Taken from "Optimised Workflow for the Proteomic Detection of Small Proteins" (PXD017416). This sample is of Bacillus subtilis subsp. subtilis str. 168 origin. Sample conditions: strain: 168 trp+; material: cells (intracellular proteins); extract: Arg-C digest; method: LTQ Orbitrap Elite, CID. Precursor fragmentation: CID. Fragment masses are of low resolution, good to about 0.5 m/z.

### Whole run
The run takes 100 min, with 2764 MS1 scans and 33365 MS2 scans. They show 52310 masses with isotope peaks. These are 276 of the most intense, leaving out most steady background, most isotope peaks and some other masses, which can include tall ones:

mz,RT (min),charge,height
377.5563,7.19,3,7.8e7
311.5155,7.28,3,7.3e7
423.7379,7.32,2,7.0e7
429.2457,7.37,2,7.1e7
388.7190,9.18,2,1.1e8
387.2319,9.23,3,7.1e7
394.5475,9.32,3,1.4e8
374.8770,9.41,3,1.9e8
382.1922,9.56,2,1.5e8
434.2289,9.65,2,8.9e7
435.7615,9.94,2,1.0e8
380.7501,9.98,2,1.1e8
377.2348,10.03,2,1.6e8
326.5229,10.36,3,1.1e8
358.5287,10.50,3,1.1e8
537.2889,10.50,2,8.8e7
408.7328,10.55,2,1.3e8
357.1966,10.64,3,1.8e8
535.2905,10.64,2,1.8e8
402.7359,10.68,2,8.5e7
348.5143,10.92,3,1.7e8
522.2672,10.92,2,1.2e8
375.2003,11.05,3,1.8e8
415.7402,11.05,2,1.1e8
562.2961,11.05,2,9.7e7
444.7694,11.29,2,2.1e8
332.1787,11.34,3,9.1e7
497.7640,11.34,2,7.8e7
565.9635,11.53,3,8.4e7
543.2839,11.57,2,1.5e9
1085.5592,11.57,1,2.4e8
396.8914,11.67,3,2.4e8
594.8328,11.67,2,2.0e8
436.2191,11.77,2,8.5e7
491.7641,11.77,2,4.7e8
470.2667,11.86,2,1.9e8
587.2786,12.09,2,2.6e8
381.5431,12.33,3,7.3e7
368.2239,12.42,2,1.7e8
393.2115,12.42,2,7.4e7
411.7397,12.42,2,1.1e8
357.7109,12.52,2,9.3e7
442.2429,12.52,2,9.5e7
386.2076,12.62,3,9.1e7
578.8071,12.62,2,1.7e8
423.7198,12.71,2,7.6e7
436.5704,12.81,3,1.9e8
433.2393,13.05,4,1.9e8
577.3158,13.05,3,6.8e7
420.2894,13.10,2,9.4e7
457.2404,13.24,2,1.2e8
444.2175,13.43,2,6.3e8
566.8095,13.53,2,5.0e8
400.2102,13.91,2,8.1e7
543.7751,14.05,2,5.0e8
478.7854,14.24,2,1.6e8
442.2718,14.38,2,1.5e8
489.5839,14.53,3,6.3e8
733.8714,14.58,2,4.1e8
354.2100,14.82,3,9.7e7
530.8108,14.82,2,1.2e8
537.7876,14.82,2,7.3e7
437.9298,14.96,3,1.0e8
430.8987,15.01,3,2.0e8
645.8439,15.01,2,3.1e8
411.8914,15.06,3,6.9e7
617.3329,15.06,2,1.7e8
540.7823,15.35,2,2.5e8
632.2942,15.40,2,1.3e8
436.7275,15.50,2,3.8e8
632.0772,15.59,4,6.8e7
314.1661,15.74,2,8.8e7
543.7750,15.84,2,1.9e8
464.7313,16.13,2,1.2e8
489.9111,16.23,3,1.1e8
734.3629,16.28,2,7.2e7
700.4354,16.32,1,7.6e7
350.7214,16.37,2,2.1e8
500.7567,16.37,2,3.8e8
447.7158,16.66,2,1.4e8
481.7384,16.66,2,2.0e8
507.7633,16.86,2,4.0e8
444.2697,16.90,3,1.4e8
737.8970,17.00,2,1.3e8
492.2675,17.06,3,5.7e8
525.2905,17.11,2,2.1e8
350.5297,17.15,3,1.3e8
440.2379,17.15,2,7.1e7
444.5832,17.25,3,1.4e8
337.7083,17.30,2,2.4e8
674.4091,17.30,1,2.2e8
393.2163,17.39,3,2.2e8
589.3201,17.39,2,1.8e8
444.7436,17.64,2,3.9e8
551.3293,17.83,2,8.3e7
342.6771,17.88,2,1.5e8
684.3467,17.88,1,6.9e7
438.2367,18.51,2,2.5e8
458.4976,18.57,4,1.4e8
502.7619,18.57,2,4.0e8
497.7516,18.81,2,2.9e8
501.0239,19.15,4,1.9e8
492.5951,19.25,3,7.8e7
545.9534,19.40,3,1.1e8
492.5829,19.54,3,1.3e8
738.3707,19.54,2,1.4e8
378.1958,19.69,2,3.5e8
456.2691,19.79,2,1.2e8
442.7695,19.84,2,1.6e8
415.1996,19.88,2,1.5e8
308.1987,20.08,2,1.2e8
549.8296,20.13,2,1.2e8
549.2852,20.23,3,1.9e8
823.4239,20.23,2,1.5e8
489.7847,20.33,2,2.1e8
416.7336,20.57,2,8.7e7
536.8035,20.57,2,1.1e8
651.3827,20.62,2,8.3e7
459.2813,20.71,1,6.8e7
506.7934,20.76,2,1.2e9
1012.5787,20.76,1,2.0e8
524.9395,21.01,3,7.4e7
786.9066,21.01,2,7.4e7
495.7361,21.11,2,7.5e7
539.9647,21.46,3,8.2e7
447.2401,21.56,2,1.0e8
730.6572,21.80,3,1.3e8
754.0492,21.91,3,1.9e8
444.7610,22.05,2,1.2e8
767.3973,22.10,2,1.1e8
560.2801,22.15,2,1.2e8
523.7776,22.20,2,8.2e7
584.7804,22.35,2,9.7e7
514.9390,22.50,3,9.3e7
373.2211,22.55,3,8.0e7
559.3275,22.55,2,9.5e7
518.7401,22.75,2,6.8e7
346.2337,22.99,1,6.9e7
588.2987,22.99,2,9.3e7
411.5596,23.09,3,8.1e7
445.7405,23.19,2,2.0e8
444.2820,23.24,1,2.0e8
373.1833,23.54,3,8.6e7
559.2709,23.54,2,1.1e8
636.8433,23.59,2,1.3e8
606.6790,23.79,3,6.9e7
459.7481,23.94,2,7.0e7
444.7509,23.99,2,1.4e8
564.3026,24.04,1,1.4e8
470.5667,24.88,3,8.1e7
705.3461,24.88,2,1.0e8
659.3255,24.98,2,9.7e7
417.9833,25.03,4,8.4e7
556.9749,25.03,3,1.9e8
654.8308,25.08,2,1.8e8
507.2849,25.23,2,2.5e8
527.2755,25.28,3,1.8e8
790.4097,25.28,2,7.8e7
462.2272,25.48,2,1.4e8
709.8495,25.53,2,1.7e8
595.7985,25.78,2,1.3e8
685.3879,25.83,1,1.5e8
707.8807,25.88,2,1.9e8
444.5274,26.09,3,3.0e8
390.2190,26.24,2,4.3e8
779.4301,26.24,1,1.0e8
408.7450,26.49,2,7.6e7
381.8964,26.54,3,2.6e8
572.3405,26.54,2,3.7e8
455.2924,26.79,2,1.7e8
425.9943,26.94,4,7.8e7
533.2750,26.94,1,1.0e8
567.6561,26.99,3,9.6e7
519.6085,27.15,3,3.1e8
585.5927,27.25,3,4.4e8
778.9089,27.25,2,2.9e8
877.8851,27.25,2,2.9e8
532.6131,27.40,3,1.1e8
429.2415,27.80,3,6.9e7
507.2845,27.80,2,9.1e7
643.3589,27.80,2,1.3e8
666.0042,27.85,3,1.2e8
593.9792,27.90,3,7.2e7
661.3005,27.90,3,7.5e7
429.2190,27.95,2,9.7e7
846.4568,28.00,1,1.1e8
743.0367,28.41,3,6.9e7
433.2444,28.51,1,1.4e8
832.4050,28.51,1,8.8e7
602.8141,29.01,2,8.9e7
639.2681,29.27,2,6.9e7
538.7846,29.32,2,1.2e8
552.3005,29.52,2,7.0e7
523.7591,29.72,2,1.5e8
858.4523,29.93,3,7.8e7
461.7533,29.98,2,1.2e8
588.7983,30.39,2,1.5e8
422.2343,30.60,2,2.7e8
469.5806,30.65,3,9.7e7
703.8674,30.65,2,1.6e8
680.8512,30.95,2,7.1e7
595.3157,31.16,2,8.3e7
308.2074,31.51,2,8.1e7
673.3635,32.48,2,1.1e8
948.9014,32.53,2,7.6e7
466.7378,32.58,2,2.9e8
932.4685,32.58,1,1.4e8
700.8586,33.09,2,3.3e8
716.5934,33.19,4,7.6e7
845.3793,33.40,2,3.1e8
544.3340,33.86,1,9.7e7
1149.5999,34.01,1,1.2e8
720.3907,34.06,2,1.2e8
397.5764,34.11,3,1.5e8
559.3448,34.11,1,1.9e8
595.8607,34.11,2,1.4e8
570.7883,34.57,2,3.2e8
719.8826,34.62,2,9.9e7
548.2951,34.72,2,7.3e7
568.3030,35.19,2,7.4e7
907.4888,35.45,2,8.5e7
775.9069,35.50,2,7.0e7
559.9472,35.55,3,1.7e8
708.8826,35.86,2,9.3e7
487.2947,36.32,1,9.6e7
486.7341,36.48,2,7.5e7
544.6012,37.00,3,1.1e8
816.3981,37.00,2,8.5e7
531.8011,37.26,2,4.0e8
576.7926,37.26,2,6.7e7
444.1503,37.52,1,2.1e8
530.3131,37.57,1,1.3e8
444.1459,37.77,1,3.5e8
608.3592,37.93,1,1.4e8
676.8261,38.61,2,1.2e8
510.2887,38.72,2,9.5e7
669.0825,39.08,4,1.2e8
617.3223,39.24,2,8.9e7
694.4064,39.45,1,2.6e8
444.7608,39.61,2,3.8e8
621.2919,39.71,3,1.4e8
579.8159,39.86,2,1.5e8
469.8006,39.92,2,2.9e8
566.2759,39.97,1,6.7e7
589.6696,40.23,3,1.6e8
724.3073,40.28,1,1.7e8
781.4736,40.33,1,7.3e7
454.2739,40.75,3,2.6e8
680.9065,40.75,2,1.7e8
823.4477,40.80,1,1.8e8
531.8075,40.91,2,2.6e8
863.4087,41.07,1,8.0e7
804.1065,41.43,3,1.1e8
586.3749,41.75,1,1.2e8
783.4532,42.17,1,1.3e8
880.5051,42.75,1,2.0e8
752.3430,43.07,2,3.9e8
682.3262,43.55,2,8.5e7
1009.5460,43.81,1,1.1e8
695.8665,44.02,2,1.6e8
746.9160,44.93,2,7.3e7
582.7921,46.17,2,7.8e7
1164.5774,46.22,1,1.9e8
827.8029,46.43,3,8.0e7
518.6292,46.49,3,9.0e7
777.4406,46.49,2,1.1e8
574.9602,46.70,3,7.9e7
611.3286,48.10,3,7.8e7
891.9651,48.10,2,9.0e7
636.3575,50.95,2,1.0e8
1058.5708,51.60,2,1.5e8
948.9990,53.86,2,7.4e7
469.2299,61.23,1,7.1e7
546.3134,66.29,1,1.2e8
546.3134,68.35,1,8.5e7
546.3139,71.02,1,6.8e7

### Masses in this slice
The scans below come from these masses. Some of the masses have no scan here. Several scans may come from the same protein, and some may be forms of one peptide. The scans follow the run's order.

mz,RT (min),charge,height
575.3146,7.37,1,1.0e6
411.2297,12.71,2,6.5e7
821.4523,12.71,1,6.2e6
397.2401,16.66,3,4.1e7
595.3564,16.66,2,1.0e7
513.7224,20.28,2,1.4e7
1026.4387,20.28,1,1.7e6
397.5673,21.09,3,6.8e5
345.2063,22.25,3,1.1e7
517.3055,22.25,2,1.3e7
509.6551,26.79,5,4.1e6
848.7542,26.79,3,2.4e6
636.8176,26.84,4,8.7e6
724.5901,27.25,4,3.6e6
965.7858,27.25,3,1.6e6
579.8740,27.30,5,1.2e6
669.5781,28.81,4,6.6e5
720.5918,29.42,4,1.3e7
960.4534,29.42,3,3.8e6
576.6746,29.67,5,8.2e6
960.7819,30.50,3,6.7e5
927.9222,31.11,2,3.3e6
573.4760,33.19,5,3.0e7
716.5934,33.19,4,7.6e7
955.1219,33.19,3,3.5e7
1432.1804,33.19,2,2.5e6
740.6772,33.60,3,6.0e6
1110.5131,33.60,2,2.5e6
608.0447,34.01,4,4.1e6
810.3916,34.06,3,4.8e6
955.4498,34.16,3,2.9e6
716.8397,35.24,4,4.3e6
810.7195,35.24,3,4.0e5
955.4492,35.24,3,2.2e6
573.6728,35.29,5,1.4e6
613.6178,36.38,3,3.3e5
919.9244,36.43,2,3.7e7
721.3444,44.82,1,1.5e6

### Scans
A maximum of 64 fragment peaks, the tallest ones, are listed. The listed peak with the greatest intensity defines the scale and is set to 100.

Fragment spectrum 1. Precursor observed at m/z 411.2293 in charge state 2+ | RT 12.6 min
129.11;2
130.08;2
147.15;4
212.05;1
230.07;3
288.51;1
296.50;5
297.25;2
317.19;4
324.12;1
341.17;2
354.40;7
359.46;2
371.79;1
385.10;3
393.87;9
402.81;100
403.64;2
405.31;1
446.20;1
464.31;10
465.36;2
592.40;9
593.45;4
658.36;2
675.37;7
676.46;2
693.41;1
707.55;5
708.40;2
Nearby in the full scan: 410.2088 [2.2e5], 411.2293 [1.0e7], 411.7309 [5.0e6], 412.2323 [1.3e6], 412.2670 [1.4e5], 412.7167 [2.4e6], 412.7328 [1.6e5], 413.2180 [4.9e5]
Leading candidate: NDKFGIK, near certain
From: Glyceraldehyde-3-phosphate dehydrogenase 1 (gapA, P09124)
Peaks accounted for:
147.15: y1
317.19: y3
464.31: y4
592.40: y5
707.55: y6
354.40: y6^2
230.07: b2
675.37: b6
129.11: y1-H2O
341.17: b3-NH3
465.36: y4 isotope
593.45: y5 isotope
676.46: b6 isotope
708.40: y6 isotope

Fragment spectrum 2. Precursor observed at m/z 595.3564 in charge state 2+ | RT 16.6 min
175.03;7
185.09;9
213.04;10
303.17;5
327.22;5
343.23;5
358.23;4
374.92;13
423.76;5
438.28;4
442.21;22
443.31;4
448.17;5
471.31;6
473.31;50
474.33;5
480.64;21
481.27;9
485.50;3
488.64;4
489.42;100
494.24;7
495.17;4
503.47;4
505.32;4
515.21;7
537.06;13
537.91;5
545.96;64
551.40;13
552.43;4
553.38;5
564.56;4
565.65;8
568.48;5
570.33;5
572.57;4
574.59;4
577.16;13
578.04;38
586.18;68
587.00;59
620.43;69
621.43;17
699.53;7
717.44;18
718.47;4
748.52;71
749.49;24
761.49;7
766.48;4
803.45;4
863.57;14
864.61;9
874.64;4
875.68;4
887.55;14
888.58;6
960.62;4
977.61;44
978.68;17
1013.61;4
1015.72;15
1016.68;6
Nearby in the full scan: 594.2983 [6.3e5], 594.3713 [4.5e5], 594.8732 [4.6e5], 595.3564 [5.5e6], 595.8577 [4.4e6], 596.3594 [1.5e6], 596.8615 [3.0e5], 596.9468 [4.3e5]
Leading candidate: VLNDKFGIKR, near certain
From: Glyceraldehyde-3-phosphate dehydrogenase 1 (gapA, P09124)
Peaks accounted for:
175.03: y1
303.17: y2
473.31: y4
620.43: y5
748.52: y6
374.92: y6^2
863.57: y7
977.61: y8
489.42: y8^2
545.96: y9^2
327.22: b3
442.21: b4
570.33: b5
717.44: b6
887.55: b8
1015.72: b9
960.62: y8-NH3
537.06: y9-H2O^2
553.38: b5-NH3
699.53: b6-H2O
185.09: a2
586.18: prec-H2O^2
443.31: b4 isotope
474.33: y4 isotope
621.43: y5 isotope
718.47: b6 isotope
749.49: y6 isotope
864.61: y7 isotope
888.58: b8 isotope
978.68: y8 isotope
1016.68: b9 isotope

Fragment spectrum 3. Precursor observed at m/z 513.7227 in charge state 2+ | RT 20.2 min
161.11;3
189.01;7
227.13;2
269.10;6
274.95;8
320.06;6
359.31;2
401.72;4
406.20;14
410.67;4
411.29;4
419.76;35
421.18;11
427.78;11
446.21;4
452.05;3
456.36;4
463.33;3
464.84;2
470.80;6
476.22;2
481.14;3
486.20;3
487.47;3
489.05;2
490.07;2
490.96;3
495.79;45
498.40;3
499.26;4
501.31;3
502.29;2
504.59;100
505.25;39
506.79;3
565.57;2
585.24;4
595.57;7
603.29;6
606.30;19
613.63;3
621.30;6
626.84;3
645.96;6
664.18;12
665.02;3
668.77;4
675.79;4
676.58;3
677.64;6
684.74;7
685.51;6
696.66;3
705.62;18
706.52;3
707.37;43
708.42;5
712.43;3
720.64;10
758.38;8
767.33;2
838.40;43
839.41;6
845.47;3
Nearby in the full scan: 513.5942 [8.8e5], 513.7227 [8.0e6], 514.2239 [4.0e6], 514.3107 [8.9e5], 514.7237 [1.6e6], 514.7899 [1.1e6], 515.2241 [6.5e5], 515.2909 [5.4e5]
Leading candidate: GMMTTVHSY, near certain
From: Glyceraldehyde-3-phosphate dehydrogenase 1 (gapA, P09124)
Peaks accounted for:
269.10: y2
406.20: y3
505.25: y4
606.30: y5
707.37: y6
838.40: y7
419.76: y7^2
189.01: b2
320.06: b3
421.18: b4
621.30: b6
758.38: b7
845.47: b8
603.29: b6-H2O
161.11: a2
504.59: prec-H2O^2
708.42: y6 isotope
839.41: y7 isotope

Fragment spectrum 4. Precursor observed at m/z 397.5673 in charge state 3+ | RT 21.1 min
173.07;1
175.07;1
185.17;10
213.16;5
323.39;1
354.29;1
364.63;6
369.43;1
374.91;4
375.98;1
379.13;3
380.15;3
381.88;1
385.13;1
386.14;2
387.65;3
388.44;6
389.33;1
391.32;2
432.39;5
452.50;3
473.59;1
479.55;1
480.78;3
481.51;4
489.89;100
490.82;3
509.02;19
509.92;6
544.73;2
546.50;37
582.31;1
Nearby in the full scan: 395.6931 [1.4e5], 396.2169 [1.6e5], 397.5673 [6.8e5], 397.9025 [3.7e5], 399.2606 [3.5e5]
Leading candidate: VLN[Deamidated]DKFGIKR, very likely
From: Glyceraldehyde-3-phosphate dehydrogenase 1 (gapA, P09124)
Peaks accounted for:
374.91: y6^2
432.39: y7^2
489.89: y8^2
546.50: y9^2
213.16: b2
388.44: b7^2
509.02: b9^2
185.17: a2

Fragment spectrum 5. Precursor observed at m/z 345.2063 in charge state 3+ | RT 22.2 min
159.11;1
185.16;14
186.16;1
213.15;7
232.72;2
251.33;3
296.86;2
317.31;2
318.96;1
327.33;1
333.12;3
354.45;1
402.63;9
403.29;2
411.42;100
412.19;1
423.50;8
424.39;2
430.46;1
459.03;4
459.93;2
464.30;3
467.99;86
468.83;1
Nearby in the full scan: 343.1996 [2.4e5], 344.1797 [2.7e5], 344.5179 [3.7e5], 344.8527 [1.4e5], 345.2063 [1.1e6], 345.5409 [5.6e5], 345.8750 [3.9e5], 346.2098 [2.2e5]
Compared with scan 2, this peptide measures about 156.10 Da lighter. Shifted by that mass, divided by the ion's charge: that scan's y4 to 317.31 (y3 here), y5 to 464.30 (y4 here), y8^2 to 411.42 (y7^2 here), y9^2 to 467.99 (y8^2 here).
Leading candidate: VLNDKFGIK, near certain
From: Glyceraldehyde-3-phosphate dehydrogenase 1 (gapA, P09124)
Peaks accounted for:
317.31: y3
464.30: y4
232.72: y4^2
411.42: y7^2
467.99: y8^2
213.15: b2
185.16: a2
402.63: y7-H2O^2 or y7-NH3^2

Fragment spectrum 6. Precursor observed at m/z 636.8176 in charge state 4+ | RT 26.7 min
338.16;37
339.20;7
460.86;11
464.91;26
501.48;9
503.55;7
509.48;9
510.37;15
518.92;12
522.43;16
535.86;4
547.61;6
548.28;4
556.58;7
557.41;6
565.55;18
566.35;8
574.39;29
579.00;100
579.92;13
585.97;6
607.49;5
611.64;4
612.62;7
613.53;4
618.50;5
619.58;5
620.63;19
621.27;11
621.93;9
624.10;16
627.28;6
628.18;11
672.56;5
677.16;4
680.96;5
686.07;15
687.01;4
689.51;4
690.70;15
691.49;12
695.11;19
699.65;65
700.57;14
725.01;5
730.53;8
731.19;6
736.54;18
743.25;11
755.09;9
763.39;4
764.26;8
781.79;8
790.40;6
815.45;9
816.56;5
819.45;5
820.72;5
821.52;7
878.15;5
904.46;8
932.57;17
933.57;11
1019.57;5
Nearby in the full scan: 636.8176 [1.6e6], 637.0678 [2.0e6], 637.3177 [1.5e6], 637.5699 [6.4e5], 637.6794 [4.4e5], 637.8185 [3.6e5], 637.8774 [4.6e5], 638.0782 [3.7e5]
Leading candidate: TTVHSYTNDQQILDLPHKDYR, near certain
From: Glyceraldehyde-3-phosphate dehydrogenase 1 (gapA, P09124)
Peaks accounted for:
338.16: y2
815.45: y6
464.91: y7^2
522.43: y8^2
579.00: y9^2
699.65: y11^2
763.39: y12^2
509.48: y12^3
878.15: y14^2
781.79: y19^3
689.51: b6
790.40: b7
904.46: b8
1019.57: b9
510.37: b9^2
574.39: b10^2
695.11: b12^2
736.54: b19^3
816.56: y6 isotope

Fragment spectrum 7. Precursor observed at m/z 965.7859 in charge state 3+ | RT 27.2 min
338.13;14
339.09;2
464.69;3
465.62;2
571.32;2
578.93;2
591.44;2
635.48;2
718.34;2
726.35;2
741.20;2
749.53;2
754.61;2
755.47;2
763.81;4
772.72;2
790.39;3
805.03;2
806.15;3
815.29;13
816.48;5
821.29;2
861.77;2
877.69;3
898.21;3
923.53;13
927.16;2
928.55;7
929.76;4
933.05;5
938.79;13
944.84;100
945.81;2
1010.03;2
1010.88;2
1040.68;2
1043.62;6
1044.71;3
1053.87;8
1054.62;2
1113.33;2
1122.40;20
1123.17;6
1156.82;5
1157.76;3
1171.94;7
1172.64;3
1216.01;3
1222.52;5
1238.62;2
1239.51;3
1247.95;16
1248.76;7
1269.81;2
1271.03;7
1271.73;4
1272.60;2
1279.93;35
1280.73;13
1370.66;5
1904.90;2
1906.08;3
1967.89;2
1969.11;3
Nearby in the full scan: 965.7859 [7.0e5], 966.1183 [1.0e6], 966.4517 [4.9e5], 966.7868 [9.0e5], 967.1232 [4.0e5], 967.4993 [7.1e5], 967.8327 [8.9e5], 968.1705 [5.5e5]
Against scan 6, the neutral mass is about 351.09 Da heavier. Recurring here: scan 6's y2 and y12^2. Shifted by that mass, divided by the ion's charge: scan 6's b9 to 1370.66 (b12 here), y14^2 to 1053.87 (y17^2 here).
Leading candidate: GM[Oxidation]M[Oxidation]TTVHSYTNDQQILDLPHKDYR, near certain
From: Glyceraldehyde-3-phosphate dehydrogenase 1 (gapA, P09124)
Peaks accounted for:
338.13: y2
718.34: y5
1043.62: y8
1156.82: y9
1269.81: y10
763.81: y12^2
1053.87: y17^2
1122.40: y18^2
1171.94: y19^2
790.39: b7
1370.66: b12
1967.89: b17
1279.93: b22^2
1238.62: b11-NH3
1044.71: y8 isotope
1157.76: y9 isotope

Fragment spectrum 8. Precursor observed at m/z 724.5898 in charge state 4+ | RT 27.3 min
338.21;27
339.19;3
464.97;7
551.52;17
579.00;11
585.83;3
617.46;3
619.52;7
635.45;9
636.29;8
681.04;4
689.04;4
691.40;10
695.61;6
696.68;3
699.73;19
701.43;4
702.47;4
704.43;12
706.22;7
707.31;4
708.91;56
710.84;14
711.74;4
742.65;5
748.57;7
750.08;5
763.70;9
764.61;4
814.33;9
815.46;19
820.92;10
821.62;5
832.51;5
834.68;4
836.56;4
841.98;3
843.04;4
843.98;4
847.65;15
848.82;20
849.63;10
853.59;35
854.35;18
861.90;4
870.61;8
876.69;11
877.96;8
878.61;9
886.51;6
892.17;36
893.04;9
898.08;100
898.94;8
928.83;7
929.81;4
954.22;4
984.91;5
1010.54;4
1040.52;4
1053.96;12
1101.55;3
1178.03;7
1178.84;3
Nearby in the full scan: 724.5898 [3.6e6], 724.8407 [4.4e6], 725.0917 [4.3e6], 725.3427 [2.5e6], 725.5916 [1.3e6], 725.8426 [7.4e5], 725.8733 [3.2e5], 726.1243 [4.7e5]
The same neutral mass as scan 7, in a different charge state and at about the same time. Recurring here: scan 7's y2, y12^2 and y17^2.
Leading candidate: GM[Oxidation]M[Oxidation]TTVHSYTNDQQILDLPHKDYR, near certain
From: Glyceraldehyde-3-phosphate dehydrogenase 1 (gapA, P09124)
Peaks accounted for:
338.21: y2
815.46: y6
579.00: y9^2
699.73: y11^2
763.70: y12^2
820.92: y13^2
877.96: y14^2
1053.96: y17^2
848.82: y21^3
898.08: y22^3
1040.52: b9
870.61: b15^2
853.59: b22^3
701.43: y5-NH3
635.45: y10^2 or b6-H2O

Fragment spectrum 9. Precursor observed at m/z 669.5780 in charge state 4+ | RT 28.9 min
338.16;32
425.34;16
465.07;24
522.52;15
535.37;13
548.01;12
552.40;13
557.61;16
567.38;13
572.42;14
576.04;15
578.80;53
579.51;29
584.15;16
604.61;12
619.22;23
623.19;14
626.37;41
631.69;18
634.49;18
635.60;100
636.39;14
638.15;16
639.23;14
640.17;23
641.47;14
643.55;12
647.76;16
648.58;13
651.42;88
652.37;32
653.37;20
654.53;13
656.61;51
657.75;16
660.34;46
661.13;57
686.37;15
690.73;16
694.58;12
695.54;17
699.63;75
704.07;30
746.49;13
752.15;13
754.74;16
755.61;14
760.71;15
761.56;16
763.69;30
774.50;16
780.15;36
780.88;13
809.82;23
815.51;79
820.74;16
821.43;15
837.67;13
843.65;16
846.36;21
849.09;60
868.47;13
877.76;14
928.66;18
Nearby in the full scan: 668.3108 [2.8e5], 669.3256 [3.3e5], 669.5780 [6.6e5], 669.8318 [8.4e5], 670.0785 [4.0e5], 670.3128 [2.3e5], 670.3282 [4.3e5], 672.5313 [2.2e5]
Against scan 6, the neutral mass is about 131.04 Da heavier. Shared peaks include scan 6's y2, y6, y11^2 and y12^2. Moved by the same mass, divided by the ion's charge: scan 6's b9^2 to 576.04 (b10^2 here), b10^2 to 640.17 (b11^2 here), b12^2 to 760.71 (b13^2 here), b19^3 to 780.15 (b20^3 here).
Leading candidate: MTTVHSYTNDQQILDLPHKDYR, near certain
From: Glyceraldehyde-3-phosphate dehydrogenase 1 (gapA, P09124)
Peaks accounted for:
338.16: y2
815.51: y6
635.60: y10^2
699.63: y11^2
763.69: y12^2
849.09: y21^3
576.04: b10^2
640.17: b11^2
704.07: b12^2
760.71: b13^2
780.15: b20^3
928.66: y7 or y15^2

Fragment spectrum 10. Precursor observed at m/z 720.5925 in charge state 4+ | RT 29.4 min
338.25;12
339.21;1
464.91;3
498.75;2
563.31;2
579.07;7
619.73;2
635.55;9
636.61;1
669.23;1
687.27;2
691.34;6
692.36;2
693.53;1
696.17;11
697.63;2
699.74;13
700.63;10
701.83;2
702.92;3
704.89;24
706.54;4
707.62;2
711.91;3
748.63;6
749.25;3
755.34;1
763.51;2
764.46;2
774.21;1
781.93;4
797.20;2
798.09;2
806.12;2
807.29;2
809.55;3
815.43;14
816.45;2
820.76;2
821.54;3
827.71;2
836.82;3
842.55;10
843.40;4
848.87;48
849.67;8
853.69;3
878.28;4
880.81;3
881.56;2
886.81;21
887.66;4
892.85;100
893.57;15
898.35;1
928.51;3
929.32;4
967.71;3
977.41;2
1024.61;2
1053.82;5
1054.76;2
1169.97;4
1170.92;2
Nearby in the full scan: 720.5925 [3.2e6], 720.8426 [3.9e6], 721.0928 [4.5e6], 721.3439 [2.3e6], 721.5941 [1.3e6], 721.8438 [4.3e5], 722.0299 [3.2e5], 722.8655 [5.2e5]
Relative to scan 8, this peptide measures about 15.99 Da lighter. The peaks in common include that scan's y2, y6, y11^2, y12^2, y14^2, y17^2 and y21^3.
Leading candidate: GMM[Oxidation]TTVHSYTNDQQILDLPHKDYR, toss-up / GM[Oxidation]MTTVHSYTNDQQILDLPHKDYR, toss-up
Localization is not certain.
From: Glyceraldehyde-3-phosphate dehydrogenase 1 (gapA, P09124)
Peaks accounted for under the best match:
338.25: y2
815.43: y6
464.91: y7^2
635.55: y10^2
699.74: y11^2
763.51: y12^2
878.28: y14^2
1053.82: y17^2
848.87: y21^3
816.45: y6 isotope

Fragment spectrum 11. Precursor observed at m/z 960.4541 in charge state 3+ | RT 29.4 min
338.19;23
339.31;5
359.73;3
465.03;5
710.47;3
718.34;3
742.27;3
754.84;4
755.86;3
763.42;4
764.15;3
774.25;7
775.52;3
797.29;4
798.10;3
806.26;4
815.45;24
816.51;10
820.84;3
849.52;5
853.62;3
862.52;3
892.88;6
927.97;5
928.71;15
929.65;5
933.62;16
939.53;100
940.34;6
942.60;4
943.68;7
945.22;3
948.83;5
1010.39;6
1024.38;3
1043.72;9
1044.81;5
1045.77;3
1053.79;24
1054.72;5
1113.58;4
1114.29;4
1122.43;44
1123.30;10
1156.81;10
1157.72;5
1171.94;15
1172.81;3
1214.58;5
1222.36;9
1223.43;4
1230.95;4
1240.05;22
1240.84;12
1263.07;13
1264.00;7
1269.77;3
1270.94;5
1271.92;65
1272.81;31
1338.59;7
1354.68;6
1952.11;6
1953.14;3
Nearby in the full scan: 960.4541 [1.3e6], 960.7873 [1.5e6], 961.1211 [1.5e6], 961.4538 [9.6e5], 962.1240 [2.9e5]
Compared with scan 8, the neutral mass is about 15.99 Da lighter. Shared peaks include that scan's y2, y12^2 and y17^2. Shifted by that mass, divided by the ion's charge: scan 8's b15^2 to 862.52.
Leading candidate: GM[Oxidation]MTTVHSYTNDQQILDLPHKDYR, likely / GMM[Oxidation]TTVHSYTNDQQILDLPHKDYR, long shot
Localization is not certain.
From: Glyceraldehyde-3-phosphate dehydrogenase 1 (gapA, P09124)
Peaks accounted for under the best match:
338.19: y2
718.34: y5
359.73: y5^2
465.03: y7^2
1043.72: y8
1156.81: y9
1269.77: y10
763.42: y12^2
1010.39: y16^2
1053.79: y17^2
1122.43: y18^2
1171.94: y19^2
1222.36: y20^2
1338.59: y22^2
1354.68: b12
742.27: b13^2
806.26: b14^2
862.52: b15^2
1952.11: b17
1271.92: b22^2
853.62: b15-H2O^2
815.45: y6 or y20^3
928.71: y7 or y15^2
1044.81: y8 isotope
1157.72: y9 isotope
1953.14: b17 isotope

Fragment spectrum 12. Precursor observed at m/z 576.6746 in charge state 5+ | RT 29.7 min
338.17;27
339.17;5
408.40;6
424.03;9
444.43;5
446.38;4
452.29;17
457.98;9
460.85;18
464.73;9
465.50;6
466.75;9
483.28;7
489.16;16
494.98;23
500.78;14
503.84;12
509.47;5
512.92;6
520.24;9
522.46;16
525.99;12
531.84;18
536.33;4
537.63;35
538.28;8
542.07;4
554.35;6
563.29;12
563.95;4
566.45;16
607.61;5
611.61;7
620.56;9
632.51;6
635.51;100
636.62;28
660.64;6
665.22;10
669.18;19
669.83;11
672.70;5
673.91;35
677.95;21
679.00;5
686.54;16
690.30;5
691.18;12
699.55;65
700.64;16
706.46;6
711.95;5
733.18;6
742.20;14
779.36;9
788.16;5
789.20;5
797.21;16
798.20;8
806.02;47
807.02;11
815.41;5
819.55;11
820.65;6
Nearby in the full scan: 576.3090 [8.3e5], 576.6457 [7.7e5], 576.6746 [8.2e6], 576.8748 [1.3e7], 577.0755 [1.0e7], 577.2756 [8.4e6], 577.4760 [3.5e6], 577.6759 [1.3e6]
Against scan 8, the neutral mass is about 15.99 Da lighter. Shared peaks include that scan's y2, y6 and y11^2.
Leading candidate: GMM[Oxidation]TTVHSYTNDQQILDLPHKDYR, toss-up / GM[Oxidation]MTTVHSYTNDQQILDLPHKDYR, toss-up
Localization is not certain.
From: Glyceraldehyde-3-phosphate dehydrogenase 1 (gapA, P09124)
Peaks accounted for under the best match:
338.17: y2
815.41: y6
522.46: y8^2
635.51: y10^2
699.55: y11^2
673.91: y16^3
538.28: b5
677.95: b12^2
806.02: b14^2
520.24: b5-H2O
563.29: b10^2 or y4-H2O

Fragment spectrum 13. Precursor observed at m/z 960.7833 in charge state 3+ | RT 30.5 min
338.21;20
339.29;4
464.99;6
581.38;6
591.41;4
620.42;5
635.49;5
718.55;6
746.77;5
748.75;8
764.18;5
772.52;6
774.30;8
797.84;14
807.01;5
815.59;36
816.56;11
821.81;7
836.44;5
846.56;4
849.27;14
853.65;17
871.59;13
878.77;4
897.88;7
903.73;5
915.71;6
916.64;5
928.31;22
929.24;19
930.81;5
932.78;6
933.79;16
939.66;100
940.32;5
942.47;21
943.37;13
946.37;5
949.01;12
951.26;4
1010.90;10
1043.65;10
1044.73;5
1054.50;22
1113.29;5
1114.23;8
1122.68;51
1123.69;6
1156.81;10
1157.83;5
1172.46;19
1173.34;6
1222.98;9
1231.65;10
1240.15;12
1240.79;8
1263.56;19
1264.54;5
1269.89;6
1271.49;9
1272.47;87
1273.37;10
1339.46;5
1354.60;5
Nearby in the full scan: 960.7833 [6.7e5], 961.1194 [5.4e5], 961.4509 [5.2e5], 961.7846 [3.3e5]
Leading candidate: GMM[Oxidation]TTVHSYTNDQQ[Deamidated]ILDLPHKDYR, toss-up / GM[Oxidation]MTTVHSYTNDQQ[Deamidated]ILDLPHKDYR, long shot / GM[Oxidation]MTTVHSYTNDQ[Deamidated]QILDLPHKDYR, long shot
Localization is not certain.
From: Glyceraldehyde-3-phosphate dehydrogenase 1 (gapA, P09124)
Peaks accounted for under the best match:
338.21: y2
581.38: y4
718.55: y5
815.59: y6
464.99: y7^2
1043.65: y8
1156.81: y9
1269.89: y10
635.49: y10^2
764.18: y12^2
821.81: y13^2
878.77: y14^2
1010.90: y16^2
1054.50: y17^2
1122.68: y18^2
1172.46: y19^2
1222.98: y20^2
849.27: y21^3
774.30: b7
1354.60: b12
1272.47: b22^2
816.56: y6 isotope
1044.73: y8 isotope
1157.83: y9 isotope

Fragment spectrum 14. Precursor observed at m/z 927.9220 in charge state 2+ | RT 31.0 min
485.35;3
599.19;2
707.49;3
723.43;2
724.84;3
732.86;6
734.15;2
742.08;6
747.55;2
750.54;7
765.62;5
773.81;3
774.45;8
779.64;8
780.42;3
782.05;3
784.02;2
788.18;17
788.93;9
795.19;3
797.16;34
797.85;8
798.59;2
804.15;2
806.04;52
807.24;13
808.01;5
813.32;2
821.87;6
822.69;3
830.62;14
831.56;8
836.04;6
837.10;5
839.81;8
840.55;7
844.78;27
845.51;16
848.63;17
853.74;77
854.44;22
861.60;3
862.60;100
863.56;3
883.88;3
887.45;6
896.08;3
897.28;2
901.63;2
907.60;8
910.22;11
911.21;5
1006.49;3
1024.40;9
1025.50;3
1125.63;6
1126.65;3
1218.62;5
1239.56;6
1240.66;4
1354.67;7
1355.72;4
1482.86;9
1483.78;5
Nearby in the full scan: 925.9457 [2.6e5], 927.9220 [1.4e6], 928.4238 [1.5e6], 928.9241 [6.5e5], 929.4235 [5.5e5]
Leading candidate: GM[Oxidation]MTTVHSYTNDQQIL, toss-up / GMM[Oxidation]TTVHSYTNDQQIL, toss-up
Localization is not certain.
From: Glyceraldehyde-3-phosphate dehydrogenase 1 (gapA, P09124)
Peaks accounted for under the best match:
831.56: y7
1218.62: y10
774.45: b7
861.60: b8
1024.40: b9
1125.63: b10
1239.56: b11
1354.67: b12
1482.86: b13
806.04: b14^2
862.60: b15^2
1006.49: b9-H2O
797.16: b14-H2O^2
1025.50: b9 isotope
1126.65: b10 isotope
1240.66: b11 isotope
1355.72: b12 isotope
1483.78: b13 isotope

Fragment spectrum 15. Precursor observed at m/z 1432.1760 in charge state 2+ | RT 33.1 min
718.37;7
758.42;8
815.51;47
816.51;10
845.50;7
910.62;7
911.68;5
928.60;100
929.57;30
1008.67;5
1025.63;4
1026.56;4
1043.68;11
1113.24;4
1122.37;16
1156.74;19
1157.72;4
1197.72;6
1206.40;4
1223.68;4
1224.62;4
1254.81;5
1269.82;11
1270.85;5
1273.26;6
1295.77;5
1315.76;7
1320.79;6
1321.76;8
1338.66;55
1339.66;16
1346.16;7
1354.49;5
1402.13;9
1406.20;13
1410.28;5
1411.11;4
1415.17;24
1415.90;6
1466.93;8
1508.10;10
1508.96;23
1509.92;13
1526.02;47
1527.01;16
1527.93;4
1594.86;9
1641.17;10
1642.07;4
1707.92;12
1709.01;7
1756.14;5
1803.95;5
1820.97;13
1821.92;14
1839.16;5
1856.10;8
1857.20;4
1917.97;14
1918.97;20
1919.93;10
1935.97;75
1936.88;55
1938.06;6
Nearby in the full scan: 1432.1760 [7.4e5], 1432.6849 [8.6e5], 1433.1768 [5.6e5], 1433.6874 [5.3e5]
Against scan 7, this peptide measures about 32.00 Da lighter. Recurring here: that scan's y5, y8, y9, y10 and y18^2. Shifted by that mass: scan 7's b7 to 758.42, b12 to 1338.66, b17 to 1935.97.
Leading candidate: GMMTTVHSYTNDQQILDLPHKDYR, near certain
From: Glyceraldehyde-3-phosphate dehydrogenase 1 (gapA, P09124)
Peaks accounted for:
718.37: y5
815.51: y6
928.60: y7
1043.68: y8
1156.74: y9
1269.82: y10
1526.02: y12
1856.10: y15
1122.37: y18^2
758.42: b7
845.50: b8
1008.67: b9
1223.68: b11
1338.66: b12
1594.86: b14
1707.92: b15
1820.97: b16
1935.97: b17
910.62: y7-H2O
1025.63: y8-H2O
1026.56: y8-NH3
1508.96: y12-NH3
1839.16: y15-NH3
1113.24: y18-H2O^2
1320.79: b12-H2O
1803.95: b16-NH3
1917.97: b17-H2O
1918.97: b17-NH3
816.51: y6 isotope
929.57: y7 isotope
1157.72: y9 isotope
1270.85: y10 isotope
1339.66: b12 isotope
1509.92: y12-NH3 isotope
1527.01: y12 isotope
1709.01: b15 isotope
1821.92: b16 isotope
1857.20: y15 isotope
1919.93: b17-NH3 isotope
1936.88: b17 isotope

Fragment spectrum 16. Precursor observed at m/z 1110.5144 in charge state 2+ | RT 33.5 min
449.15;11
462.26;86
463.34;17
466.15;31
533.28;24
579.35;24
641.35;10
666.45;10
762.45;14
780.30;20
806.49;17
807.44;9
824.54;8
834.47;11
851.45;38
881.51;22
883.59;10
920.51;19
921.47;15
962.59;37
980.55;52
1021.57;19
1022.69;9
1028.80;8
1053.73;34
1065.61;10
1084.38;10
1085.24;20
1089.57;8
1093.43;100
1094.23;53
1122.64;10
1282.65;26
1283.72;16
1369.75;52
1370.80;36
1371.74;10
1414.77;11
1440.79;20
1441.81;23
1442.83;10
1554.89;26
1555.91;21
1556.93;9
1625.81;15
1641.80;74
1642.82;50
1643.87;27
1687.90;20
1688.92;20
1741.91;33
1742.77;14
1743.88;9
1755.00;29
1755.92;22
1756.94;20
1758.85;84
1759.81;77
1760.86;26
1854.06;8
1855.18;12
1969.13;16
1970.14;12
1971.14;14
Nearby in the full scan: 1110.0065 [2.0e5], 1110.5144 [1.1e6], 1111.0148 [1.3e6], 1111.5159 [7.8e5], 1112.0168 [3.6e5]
Leading candidate: NHDVISNASC[Carbamidomethyl]TTNC[Carbamidomethyl]LAPFAK, near certain
From: Glyceraldehyde-3-phosphate dehydrogenase 1 (gapA, P09124)
Peaks accounted for:
462.26: y4
533.28: y5
806.49: y7
1021.57: y9
1122.64: y10
1282.65: y11
1369.75: y12
1440.79: y13
1554.89: y14
1641.80: y15
1755.00: y16
1854.06: y17
1969.13: y18
1053.73: y19^2
466.15: b4
579.35: b5
666.45: b6
780.30: b7
851.45: b8
1414.77: b13
1687.90: b15
1758.85: b16
449.15: b4-NH3
762.45: b7-H2O
834.47: b8-NH3
1028.80: b19-H2O^2
920.51: y8 or b9-H2O
463.34: y4 isotope
807.44: y7 isotope
1022.69: y9 isotope
1283.72: y11 isotope
1370.80: y12 isotope
1555.91: y14 isotope
1642.82: y15 isotope
1688.92: b15 isotope
1755.92: y16 isotope
1759.81: b16 isotope
1855.18: y17 isotope
1970.14: y18 isotope

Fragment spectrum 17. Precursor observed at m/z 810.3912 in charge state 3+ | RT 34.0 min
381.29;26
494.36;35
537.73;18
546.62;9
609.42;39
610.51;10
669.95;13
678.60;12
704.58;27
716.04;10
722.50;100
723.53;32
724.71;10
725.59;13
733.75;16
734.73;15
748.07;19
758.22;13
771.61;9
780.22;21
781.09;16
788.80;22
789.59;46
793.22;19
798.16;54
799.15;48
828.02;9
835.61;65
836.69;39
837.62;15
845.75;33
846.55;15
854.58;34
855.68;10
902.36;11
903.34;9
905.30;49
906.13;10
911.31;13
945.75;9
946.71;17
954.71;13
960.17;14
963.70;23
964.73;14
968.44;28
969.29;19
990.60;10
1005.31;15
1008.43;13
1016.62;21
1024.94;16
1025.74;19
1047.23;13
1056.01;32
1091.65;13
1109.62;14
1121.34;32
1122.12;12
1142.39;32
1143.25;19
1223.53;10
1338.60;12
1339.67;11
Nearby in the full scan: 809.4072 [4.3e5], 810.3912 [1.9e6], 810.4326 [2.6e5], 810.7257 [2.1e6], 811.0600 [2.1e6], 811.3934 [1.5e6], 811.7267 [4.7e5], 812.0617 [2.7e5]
Compared with scan 15, the neutral mass is about 434.19 Da lighter. The peaks in common include that scan's b9, b11 and b12. Shifted by that mass: scan 15's y6 to 381.29 (y3 here), y7 to 494.36 (y4 here), y8 to 609.42 (y5 here), y9 to 722.50 (y6 here), y10 to 835.61 (y7 here).
Leading candidate: GMMTTVHSYTNDQQILDLPHK, near certain
From: Glyceraldehyde-3-phosphate dehydrogenase 1 (gapA, P09124)
Peaks accounted for:
381.29: y3
494.36: y4
609.42: y5
722.50: y6
835.61: y7
963.70: y8
1091.65: y9
793.22: y13^2
905.30: y15^2
954.71: y16^2
1005.31: y17^2
1056.01: y18^2
1121.34: y19^2
748.07: y19^3
1008.43: b9
1109.62: b10
1223.53: b11
1338.60: b12
669.95: b12^2
733.75: b13^2
798.16: b14^2
854.58: b15^2
911.31: b16^2
968.44: b17^2
1024.94: b18^2
1142.39: b20^2
546.62: y9^2 or b10-H2O^2
610.51: y5 isotope
723.53: y6 isotope
964.73: y8 isotope
1339.67: b12 isotope

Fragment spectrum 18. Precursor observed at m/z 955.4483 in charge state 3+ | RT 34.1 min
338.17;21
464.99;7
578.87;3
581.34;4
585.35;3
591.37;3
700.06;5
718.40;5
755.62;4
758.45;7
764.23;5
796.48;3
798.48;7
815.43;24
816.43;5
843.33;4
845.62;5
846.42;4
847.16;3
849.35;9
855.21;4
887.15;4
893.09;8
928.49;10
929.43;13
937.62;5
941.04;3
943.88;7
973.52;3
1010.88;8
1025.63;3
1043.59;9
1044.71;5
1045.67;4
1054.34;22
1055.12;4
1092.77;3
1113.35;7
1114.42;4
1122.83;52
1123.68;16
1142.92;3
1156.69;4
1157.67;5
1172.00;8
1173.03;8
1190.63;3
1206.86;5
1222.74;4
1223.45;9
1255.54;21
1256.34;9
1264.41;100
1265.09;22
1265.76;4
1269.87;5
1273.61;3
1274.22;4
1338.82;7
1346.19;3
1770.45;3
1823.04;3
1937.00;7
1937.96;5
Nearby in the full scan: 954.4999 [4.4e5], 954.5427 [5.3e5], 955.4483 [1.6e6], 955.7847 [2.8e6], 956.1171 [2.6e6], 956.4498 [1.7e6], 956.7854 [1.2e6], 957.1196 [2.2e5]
Against scan 15, the neutral mass is about 0.99 Da heavier. The peaks in common include scan 15's b11, y5, y6, y7, y8, y9, y10 and y18^2.
Leading candidate: GMMTTVHSYTNDQQ[Deamidated]ILDLPHKDYR, likely / GMMTTVHSYTNDQ[Deamidated]QILDLPHKDYR, long shot / GMMTTVHSYTN[Deamidated]DQQILDLPHKDYR, long shot
Localization is not certain.
From: Glyceraldehyde-3-phosphate dehydrogenase 1 (gapA, P09124)
Peaks accounted for under the best match:
338.17: y2
581.34: y4
718.40: y5
815.43: y6
928.49: y7
464.99: y7^2
1043.59: y8
1156.69: y9
578.87: y9^2
1269.87: y10
700.06: y11^2
764.23: y12^2
929.43: y15^2
1054.34: y17^2
1122.83: y18^2
1172.00: y19^2
1222.74: y20^2
849.35: y21^3
893.09: y22^3
758.45: b7
1223.45: b11
855.21: b15^2
1937.00: b17
1206.86: b21^2
1264.41: b22^2
1255.54: b22-H2O^2 or b22-NH3^2
816.43: y6 isotope
1044.71: y8 isotope
1937.96: b17 isotope

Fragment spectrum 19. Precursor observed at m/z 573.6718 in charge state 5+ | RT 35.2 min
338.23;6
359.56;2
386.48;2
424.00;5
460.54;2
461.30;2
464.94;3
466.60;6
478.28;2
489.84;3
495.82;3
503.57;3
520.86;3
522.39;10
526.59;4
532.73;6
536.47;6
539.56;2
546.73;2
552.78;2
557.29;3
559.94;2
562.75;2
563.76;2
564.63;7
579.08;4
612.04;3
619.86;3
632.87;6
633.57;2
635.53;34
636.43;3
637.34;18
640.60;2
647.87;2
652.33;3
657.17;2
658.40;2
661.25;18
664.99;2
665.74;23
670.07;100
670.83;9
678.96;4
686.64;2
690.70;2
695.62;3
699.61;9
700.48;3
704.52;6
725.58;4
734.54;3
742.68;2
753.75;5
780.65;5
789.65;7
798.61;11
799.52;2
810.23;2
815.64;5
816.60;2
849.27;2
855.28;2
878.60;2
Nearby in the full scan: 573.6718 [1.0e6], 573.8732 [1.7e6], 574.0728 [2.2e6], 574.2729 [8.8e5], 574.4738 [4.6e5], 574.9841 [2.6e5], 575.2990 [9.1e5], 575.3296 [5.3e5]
Leading candidate: GMMTTVHSYTNDQ[Deamidated]QILDLPHKDYR, long shot / GMMTTVHSYTNDQQ[Deamidated]ILDLPHKDYR, long shot / GMMTTVHSYTN[Deamidated]DQQILDLPHKDYR, long shot / GMMTTVHSYTNDQQILDLPHKDYR picked at isotope +1, long shot
From: Glyceraldehyde-3-phosphate dehydrogenase 1 (gapA, P09124)
Peaks accounted for under the best match:
338.23: y2
635.53: y10^2
699.61: y11^2
522.39: b5
670.07: b12^2
661.25: b12-H2O^2 or b12-NH3^2
798.61: b14^2 or y6-NH3

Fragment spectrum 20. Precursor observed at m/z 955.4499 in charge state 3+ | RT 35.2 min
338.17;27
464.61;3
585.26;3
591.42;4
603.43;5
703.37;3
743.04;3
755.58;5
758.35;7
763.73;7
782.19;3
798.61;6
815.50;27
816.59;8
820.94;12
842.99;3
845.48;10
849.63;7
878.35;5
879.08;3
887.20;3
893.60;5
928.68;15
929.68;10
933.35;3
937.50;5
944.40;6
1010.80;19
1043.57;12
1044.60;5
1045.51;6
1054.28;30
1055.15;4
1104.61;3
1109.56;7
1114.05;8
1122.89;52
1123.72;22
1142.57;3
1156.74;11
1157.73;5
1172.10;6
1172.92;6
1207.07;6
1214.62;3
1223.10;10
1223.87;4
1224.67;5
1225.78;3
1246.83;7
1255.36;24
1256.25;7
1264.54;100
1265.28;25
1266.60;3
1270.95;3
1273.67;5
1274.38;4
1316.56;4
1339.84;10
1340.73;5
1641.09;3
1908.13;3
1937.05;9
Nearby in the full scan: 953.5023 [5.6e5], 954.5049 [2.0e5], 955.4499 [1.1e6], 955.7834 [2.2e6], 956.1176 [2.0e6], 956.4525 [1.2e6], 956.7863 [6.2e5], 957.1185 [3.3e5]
Compared with scan 15, the neutral mass is about 0.99 Da heavier. Shared peaks include that scan's b7, b8, y6, y7, y8 and y9.
Leading candidate: GMMTTVHSYTN[Deamidated]DQQILDLPHKDYR, very likely / GMMTTVHSYTNDQQ[Deamidated]ILDLPHKDYR, long shot / GMMTTVHSYTNDQ[Deamidated]QILDLPHKDYR, long shot
Localization is not certain.
From: Glyceraldehyde-3-phosphate dehydrogenase 1 (gapA, P09124)
Peaks accounted for under the best match:
338.17: y2
815.50: y6
928.68: y7
1043.57: y8
1156.74: y9
763.73: y12^2
1641.09: y13
820.94: y13^2
1010.80: y16^2
1054.28: y17^2
1122.89: y18^2
1172.10: y19^2
758.35: b7
845.48: b8
1109.56: b10
1224.67: b11
1339.84: b12
1937.05: b17
1142.57: b20^2
1264.54: b22^2
603.43: b6-H2O
1255.36: b22-H2O^2
816.59: y6 isotope
929.68: y7 isotope
1044.60: y8 isotope
1157.73: y9 isotope
1225.78: b11 isotope
1340.73: b12 isotope

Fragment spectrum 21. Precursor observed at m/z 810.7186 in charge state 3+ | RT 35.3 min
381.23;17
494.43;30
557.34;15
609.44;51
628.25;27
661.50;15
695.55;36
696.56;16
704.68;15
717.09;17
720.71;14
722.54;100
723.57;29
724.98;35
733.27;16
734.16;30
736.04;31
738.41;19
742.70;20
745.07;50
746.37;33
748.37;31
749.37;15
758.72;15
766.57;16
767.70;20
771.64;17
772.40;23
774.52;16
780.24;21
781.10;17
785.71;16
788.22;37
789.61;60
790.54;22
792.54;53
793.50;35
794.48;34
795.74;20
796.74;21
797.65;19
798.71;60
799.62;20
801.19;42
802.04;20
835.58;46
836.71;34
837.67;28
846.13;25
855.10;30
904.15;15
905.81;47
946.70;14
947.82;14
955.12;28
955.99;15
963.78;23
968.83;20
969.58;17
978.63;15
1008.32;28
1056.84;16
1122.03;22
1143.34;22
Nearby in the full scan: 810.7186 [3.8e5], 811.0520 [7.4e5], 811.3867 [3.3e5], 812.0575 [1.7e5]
Leading candidate: GMMTTVHSYTN[Deamidated]DQQILDLPHK, toss-up / GMMTTVHSYTNDQ[Deamidated]QILDLPHK, toss-up / GMMTTVHSYTNDQQ[Deamidated]ILDLPHK, long shot
Localization is not certain.
From: Glyceraldehyde-3-phosphate dehydrogenase 1 (gapA, P09124)
Peaks accounted for under the best match:
381.23: y3
494.43: y4
609.44: y5
722.54: y6
835.58: y7
963.78: y8
905.81: y15^2
955.12: y16^2
748.37: y19^3
798.71: b14^2
855.10: b15^2
846.13: b15-H2O^2
661.50: y11^2 or b12-H2O^2
723.57: y6 isotope

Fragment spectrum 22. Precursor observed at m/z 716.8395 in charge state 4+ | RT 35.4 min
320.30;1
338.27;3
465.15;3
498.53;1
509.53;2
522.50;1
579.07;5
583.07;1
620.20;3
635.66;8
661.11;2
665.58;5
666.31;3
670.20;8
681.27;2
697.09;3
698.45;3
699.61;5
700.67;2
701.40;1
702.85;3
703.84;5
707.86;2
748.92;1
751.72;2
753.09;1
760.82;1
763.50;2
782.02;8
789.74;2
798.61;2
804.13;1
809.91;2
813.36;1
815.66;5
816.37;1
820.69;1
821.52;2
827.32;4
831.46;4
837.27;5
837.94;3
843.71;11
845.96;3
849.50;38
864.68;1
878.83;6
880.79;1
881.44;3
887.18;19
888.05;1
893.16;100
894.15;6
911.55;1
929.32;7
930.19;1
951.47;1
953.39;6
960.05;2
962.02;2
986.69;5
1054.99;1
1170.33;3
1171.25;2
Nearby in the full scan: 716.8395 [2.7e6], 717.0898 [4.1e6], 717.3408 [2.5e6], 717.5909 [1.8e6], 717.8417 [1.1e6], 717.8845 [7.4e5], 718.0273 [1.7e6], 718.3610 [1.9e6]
Leading candidate: GMMTTVHSYTNDQQILDLPHKDYR picked at isotope +1, long shot / GMMTTVHSYTN[Deamidated]DQQILDLPHKDYR, long shot / GMMTTVHSYTNDQQ[Deamidated]ILDLPHKDYR, long shot / GMMTTVHSYTNDQ[Deamidated]QILDLPHKDYR, long shot
From: Glyceraldehyde-3-phosphate dehydrogenase 1 (gapA, P09124)
Peaks accounted for under the best match:
338.27: y2
699.61: y11^2
827.32: b8-H2O

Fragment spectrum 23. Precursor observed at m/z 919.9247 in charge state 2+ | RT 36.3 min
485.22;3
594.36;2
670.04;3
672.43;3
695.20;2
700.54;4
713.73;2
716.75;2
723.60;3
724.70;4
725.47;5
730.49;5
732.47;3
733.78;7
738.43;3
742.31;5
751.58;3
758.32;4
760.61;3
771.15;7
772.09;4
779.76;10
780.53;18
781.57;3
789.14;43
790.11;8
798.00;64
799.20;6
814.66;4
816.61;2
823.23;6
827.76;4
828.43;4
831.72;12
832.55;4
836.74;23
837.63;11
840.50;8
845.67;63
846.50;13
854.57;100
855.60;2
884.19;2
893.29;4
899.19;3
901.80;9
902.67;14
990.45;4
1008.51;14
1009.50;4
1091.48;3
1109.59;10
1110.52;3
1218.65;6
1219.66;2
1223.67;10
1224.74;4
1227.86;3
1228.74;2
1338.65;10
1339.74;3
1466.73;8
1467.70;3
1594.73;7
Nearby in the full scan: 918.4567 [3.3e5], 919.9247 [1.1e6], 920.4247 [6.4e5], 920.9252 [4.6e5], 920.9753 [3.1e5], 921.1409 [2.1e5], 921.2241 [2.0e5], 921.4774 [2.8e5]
Relative to scan 17, this peptide measures about 590.32 Da lighter. Recurring here: that scan's b9, b10, b11, b12, b14^2 and b15^2. Shifted by that mass, divided by the ion's charge: scan 17's y18^2 to 760.61 (y13^2 here).
Leading candidate: GMMTTVHSYTNDQQIL, near certain
From: Glyceraldehyde-3-phosphate dehydrogenase 1 (gapA, P09124)
Peaks accounted for:
831.72: y7
1218.65: y10
760.61: y13^2
758.32: b7
1008.51: b9
1109.59: b10
1223.67: b11
1338.65: b12
1466.73: b13
1594.73: b14
798.00: b14^2
854.57: b15^2
990.45: b9-H2O
1091.48: b10-H2O
789.14: b14-H2O^2
845.67: b8 or b15-H2O^2
832.55: y7 isotope
1009.50: b9 isotope
1110.52: b10 isotope
1219.66: y10 isotope
1224.74: b11 isotope
1339.74: b12 isotope
1467.70: b13 isotope

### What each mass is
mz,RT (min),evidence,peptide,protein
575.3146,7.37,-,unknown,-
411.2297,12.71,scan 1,NDKFGIK,gapA
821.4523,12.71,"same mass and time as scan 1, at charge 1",NDKFGIK,gapA
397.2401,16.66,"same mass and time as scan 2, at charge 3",VLNDKFGIKR,gapA
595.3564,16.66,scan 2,VLNDKFGIKR,gapA
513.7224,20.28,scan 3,GMMTTVHSY,gapA
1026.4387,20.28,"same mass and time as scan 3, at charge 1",GMMTTVHSY,gapA
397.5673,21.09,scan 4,VLN[Deamidated]DKFGIKR,gapA
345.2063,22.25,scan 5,VLNDKFGIK,gapA
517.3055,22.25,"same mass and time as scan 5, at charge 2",VLNDKFGIK,gapA
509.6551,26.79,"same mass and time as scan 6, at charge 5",TTVHSYTNDQQILDLPHKDYR,gapA
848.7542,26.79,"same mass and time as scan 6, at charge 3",TTVHSYTNDQQILDLPHKDYR,gapA
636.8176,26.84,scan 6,TTVHSYTNDQQILDLPHKDYR,gapA
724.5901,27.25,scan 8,GM[Oxidation]M[Oxidation]TTVHSYTNDQQILDLPHKDYR,gapA
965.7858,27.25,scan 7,GM[Oxidation]M[Oxidation]TTVHSYTNDQQILDLPHKDYR,gapA
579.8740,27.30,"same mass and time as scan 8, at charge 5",GM[Oxidation]M[Oxidation]TTVHSYTNDQQILDLPHKDYR,gapA
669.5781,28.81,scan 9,MTTVHSYTNDQQILDLPHKDYR,gapA
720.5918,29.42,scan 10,GMM[Oxidation]TTVHSYTNDQQILDLPHKDYR (site uncertain),gapA
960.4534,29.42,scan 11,GM[Oxidation]MTTVHSYTNDQQILDLPHKDYR (site uncertain),gapA
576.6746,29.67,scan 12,GMM[Oxidation]TTVHSYTNDQQILDLPHKDYR (site uncertain),gapA
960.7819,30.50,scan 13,GMM[Oxidation]TTVHSYTNDQQ[Deamidated]ILDLPHKDYR (site uncertain),gapA
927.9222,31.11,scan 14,GM[Oxidation]MTTVHSYTNDQQIL (site uncertain),gapA
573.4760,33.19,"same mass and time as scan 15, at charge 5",GMMTTVHSYTNDQQILDLPHKDYR,gapA
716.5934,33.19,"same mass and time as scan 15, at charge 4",GMMTTVHSYTNDQQILDLPHKDYR,gapA
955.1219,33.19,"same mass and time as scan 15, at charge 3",GMMTTVHSYTNDQQILDLPHKDYR,gapA
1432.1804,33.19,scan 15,GMMTTVHSYTNDQQILDLPHKDYR,gapA
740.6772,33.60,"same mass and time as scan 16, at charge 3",NHDVISNASC[Carbamidomethyl]TTNC[Carbamidomethyl]LAPFAK,gapA
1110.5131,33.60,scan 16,NHDVISNASC[Carbamidomethyl]TTNC[Carbamidomethyl]LAPFAK,gapA
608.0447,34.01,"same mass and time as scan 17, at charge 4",GMMTTVHSYTNDQQILDLPHK,gapA
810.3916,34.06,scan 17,GMMTTVHSYTNDQQILDLPHK,gapA
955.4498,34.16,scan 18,GMMTTVHSYTNDQQ[Deamidated]ILDLPHKDYR (site uncertain),gapA
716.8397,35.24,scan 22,GMMTTVHSYTNDQQILDLPHKDYR picked at isotope +1 (modification uncertain),gapA
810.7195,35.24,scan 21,GMMTTVHSYTN[Deamidated]DQQILDLPHK (site uncertain),gapA
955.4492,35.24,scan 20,GMMTTVHSYTN[Deamidated]DQQILDLPHKDYR (site uncertain),gapA
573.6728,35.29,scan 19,GMMTTVHSYTNDQ[Deamidated]QILDLPHKDYR (modification uncertain),gapA
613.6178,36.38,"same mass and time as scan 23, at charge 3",GMMTTVHSYTNDQQIL,gapA
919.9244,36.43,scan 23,GMMTTVHSYTNDQQIL,gapA
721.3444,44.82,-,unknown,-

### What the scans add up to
- Scans 1, 2, 3, 4, 5, 6, 7, 8, 9, 10, 11, 12, 13, 14, 15, 16, 17, 18, 19, 20, 21, 22 and 23: 10 peptides of Glyceraldehyde-3-phosphate dehydrogenase 1 (gapA, P09124). These scans cover residues 143-196 of its 335 residues.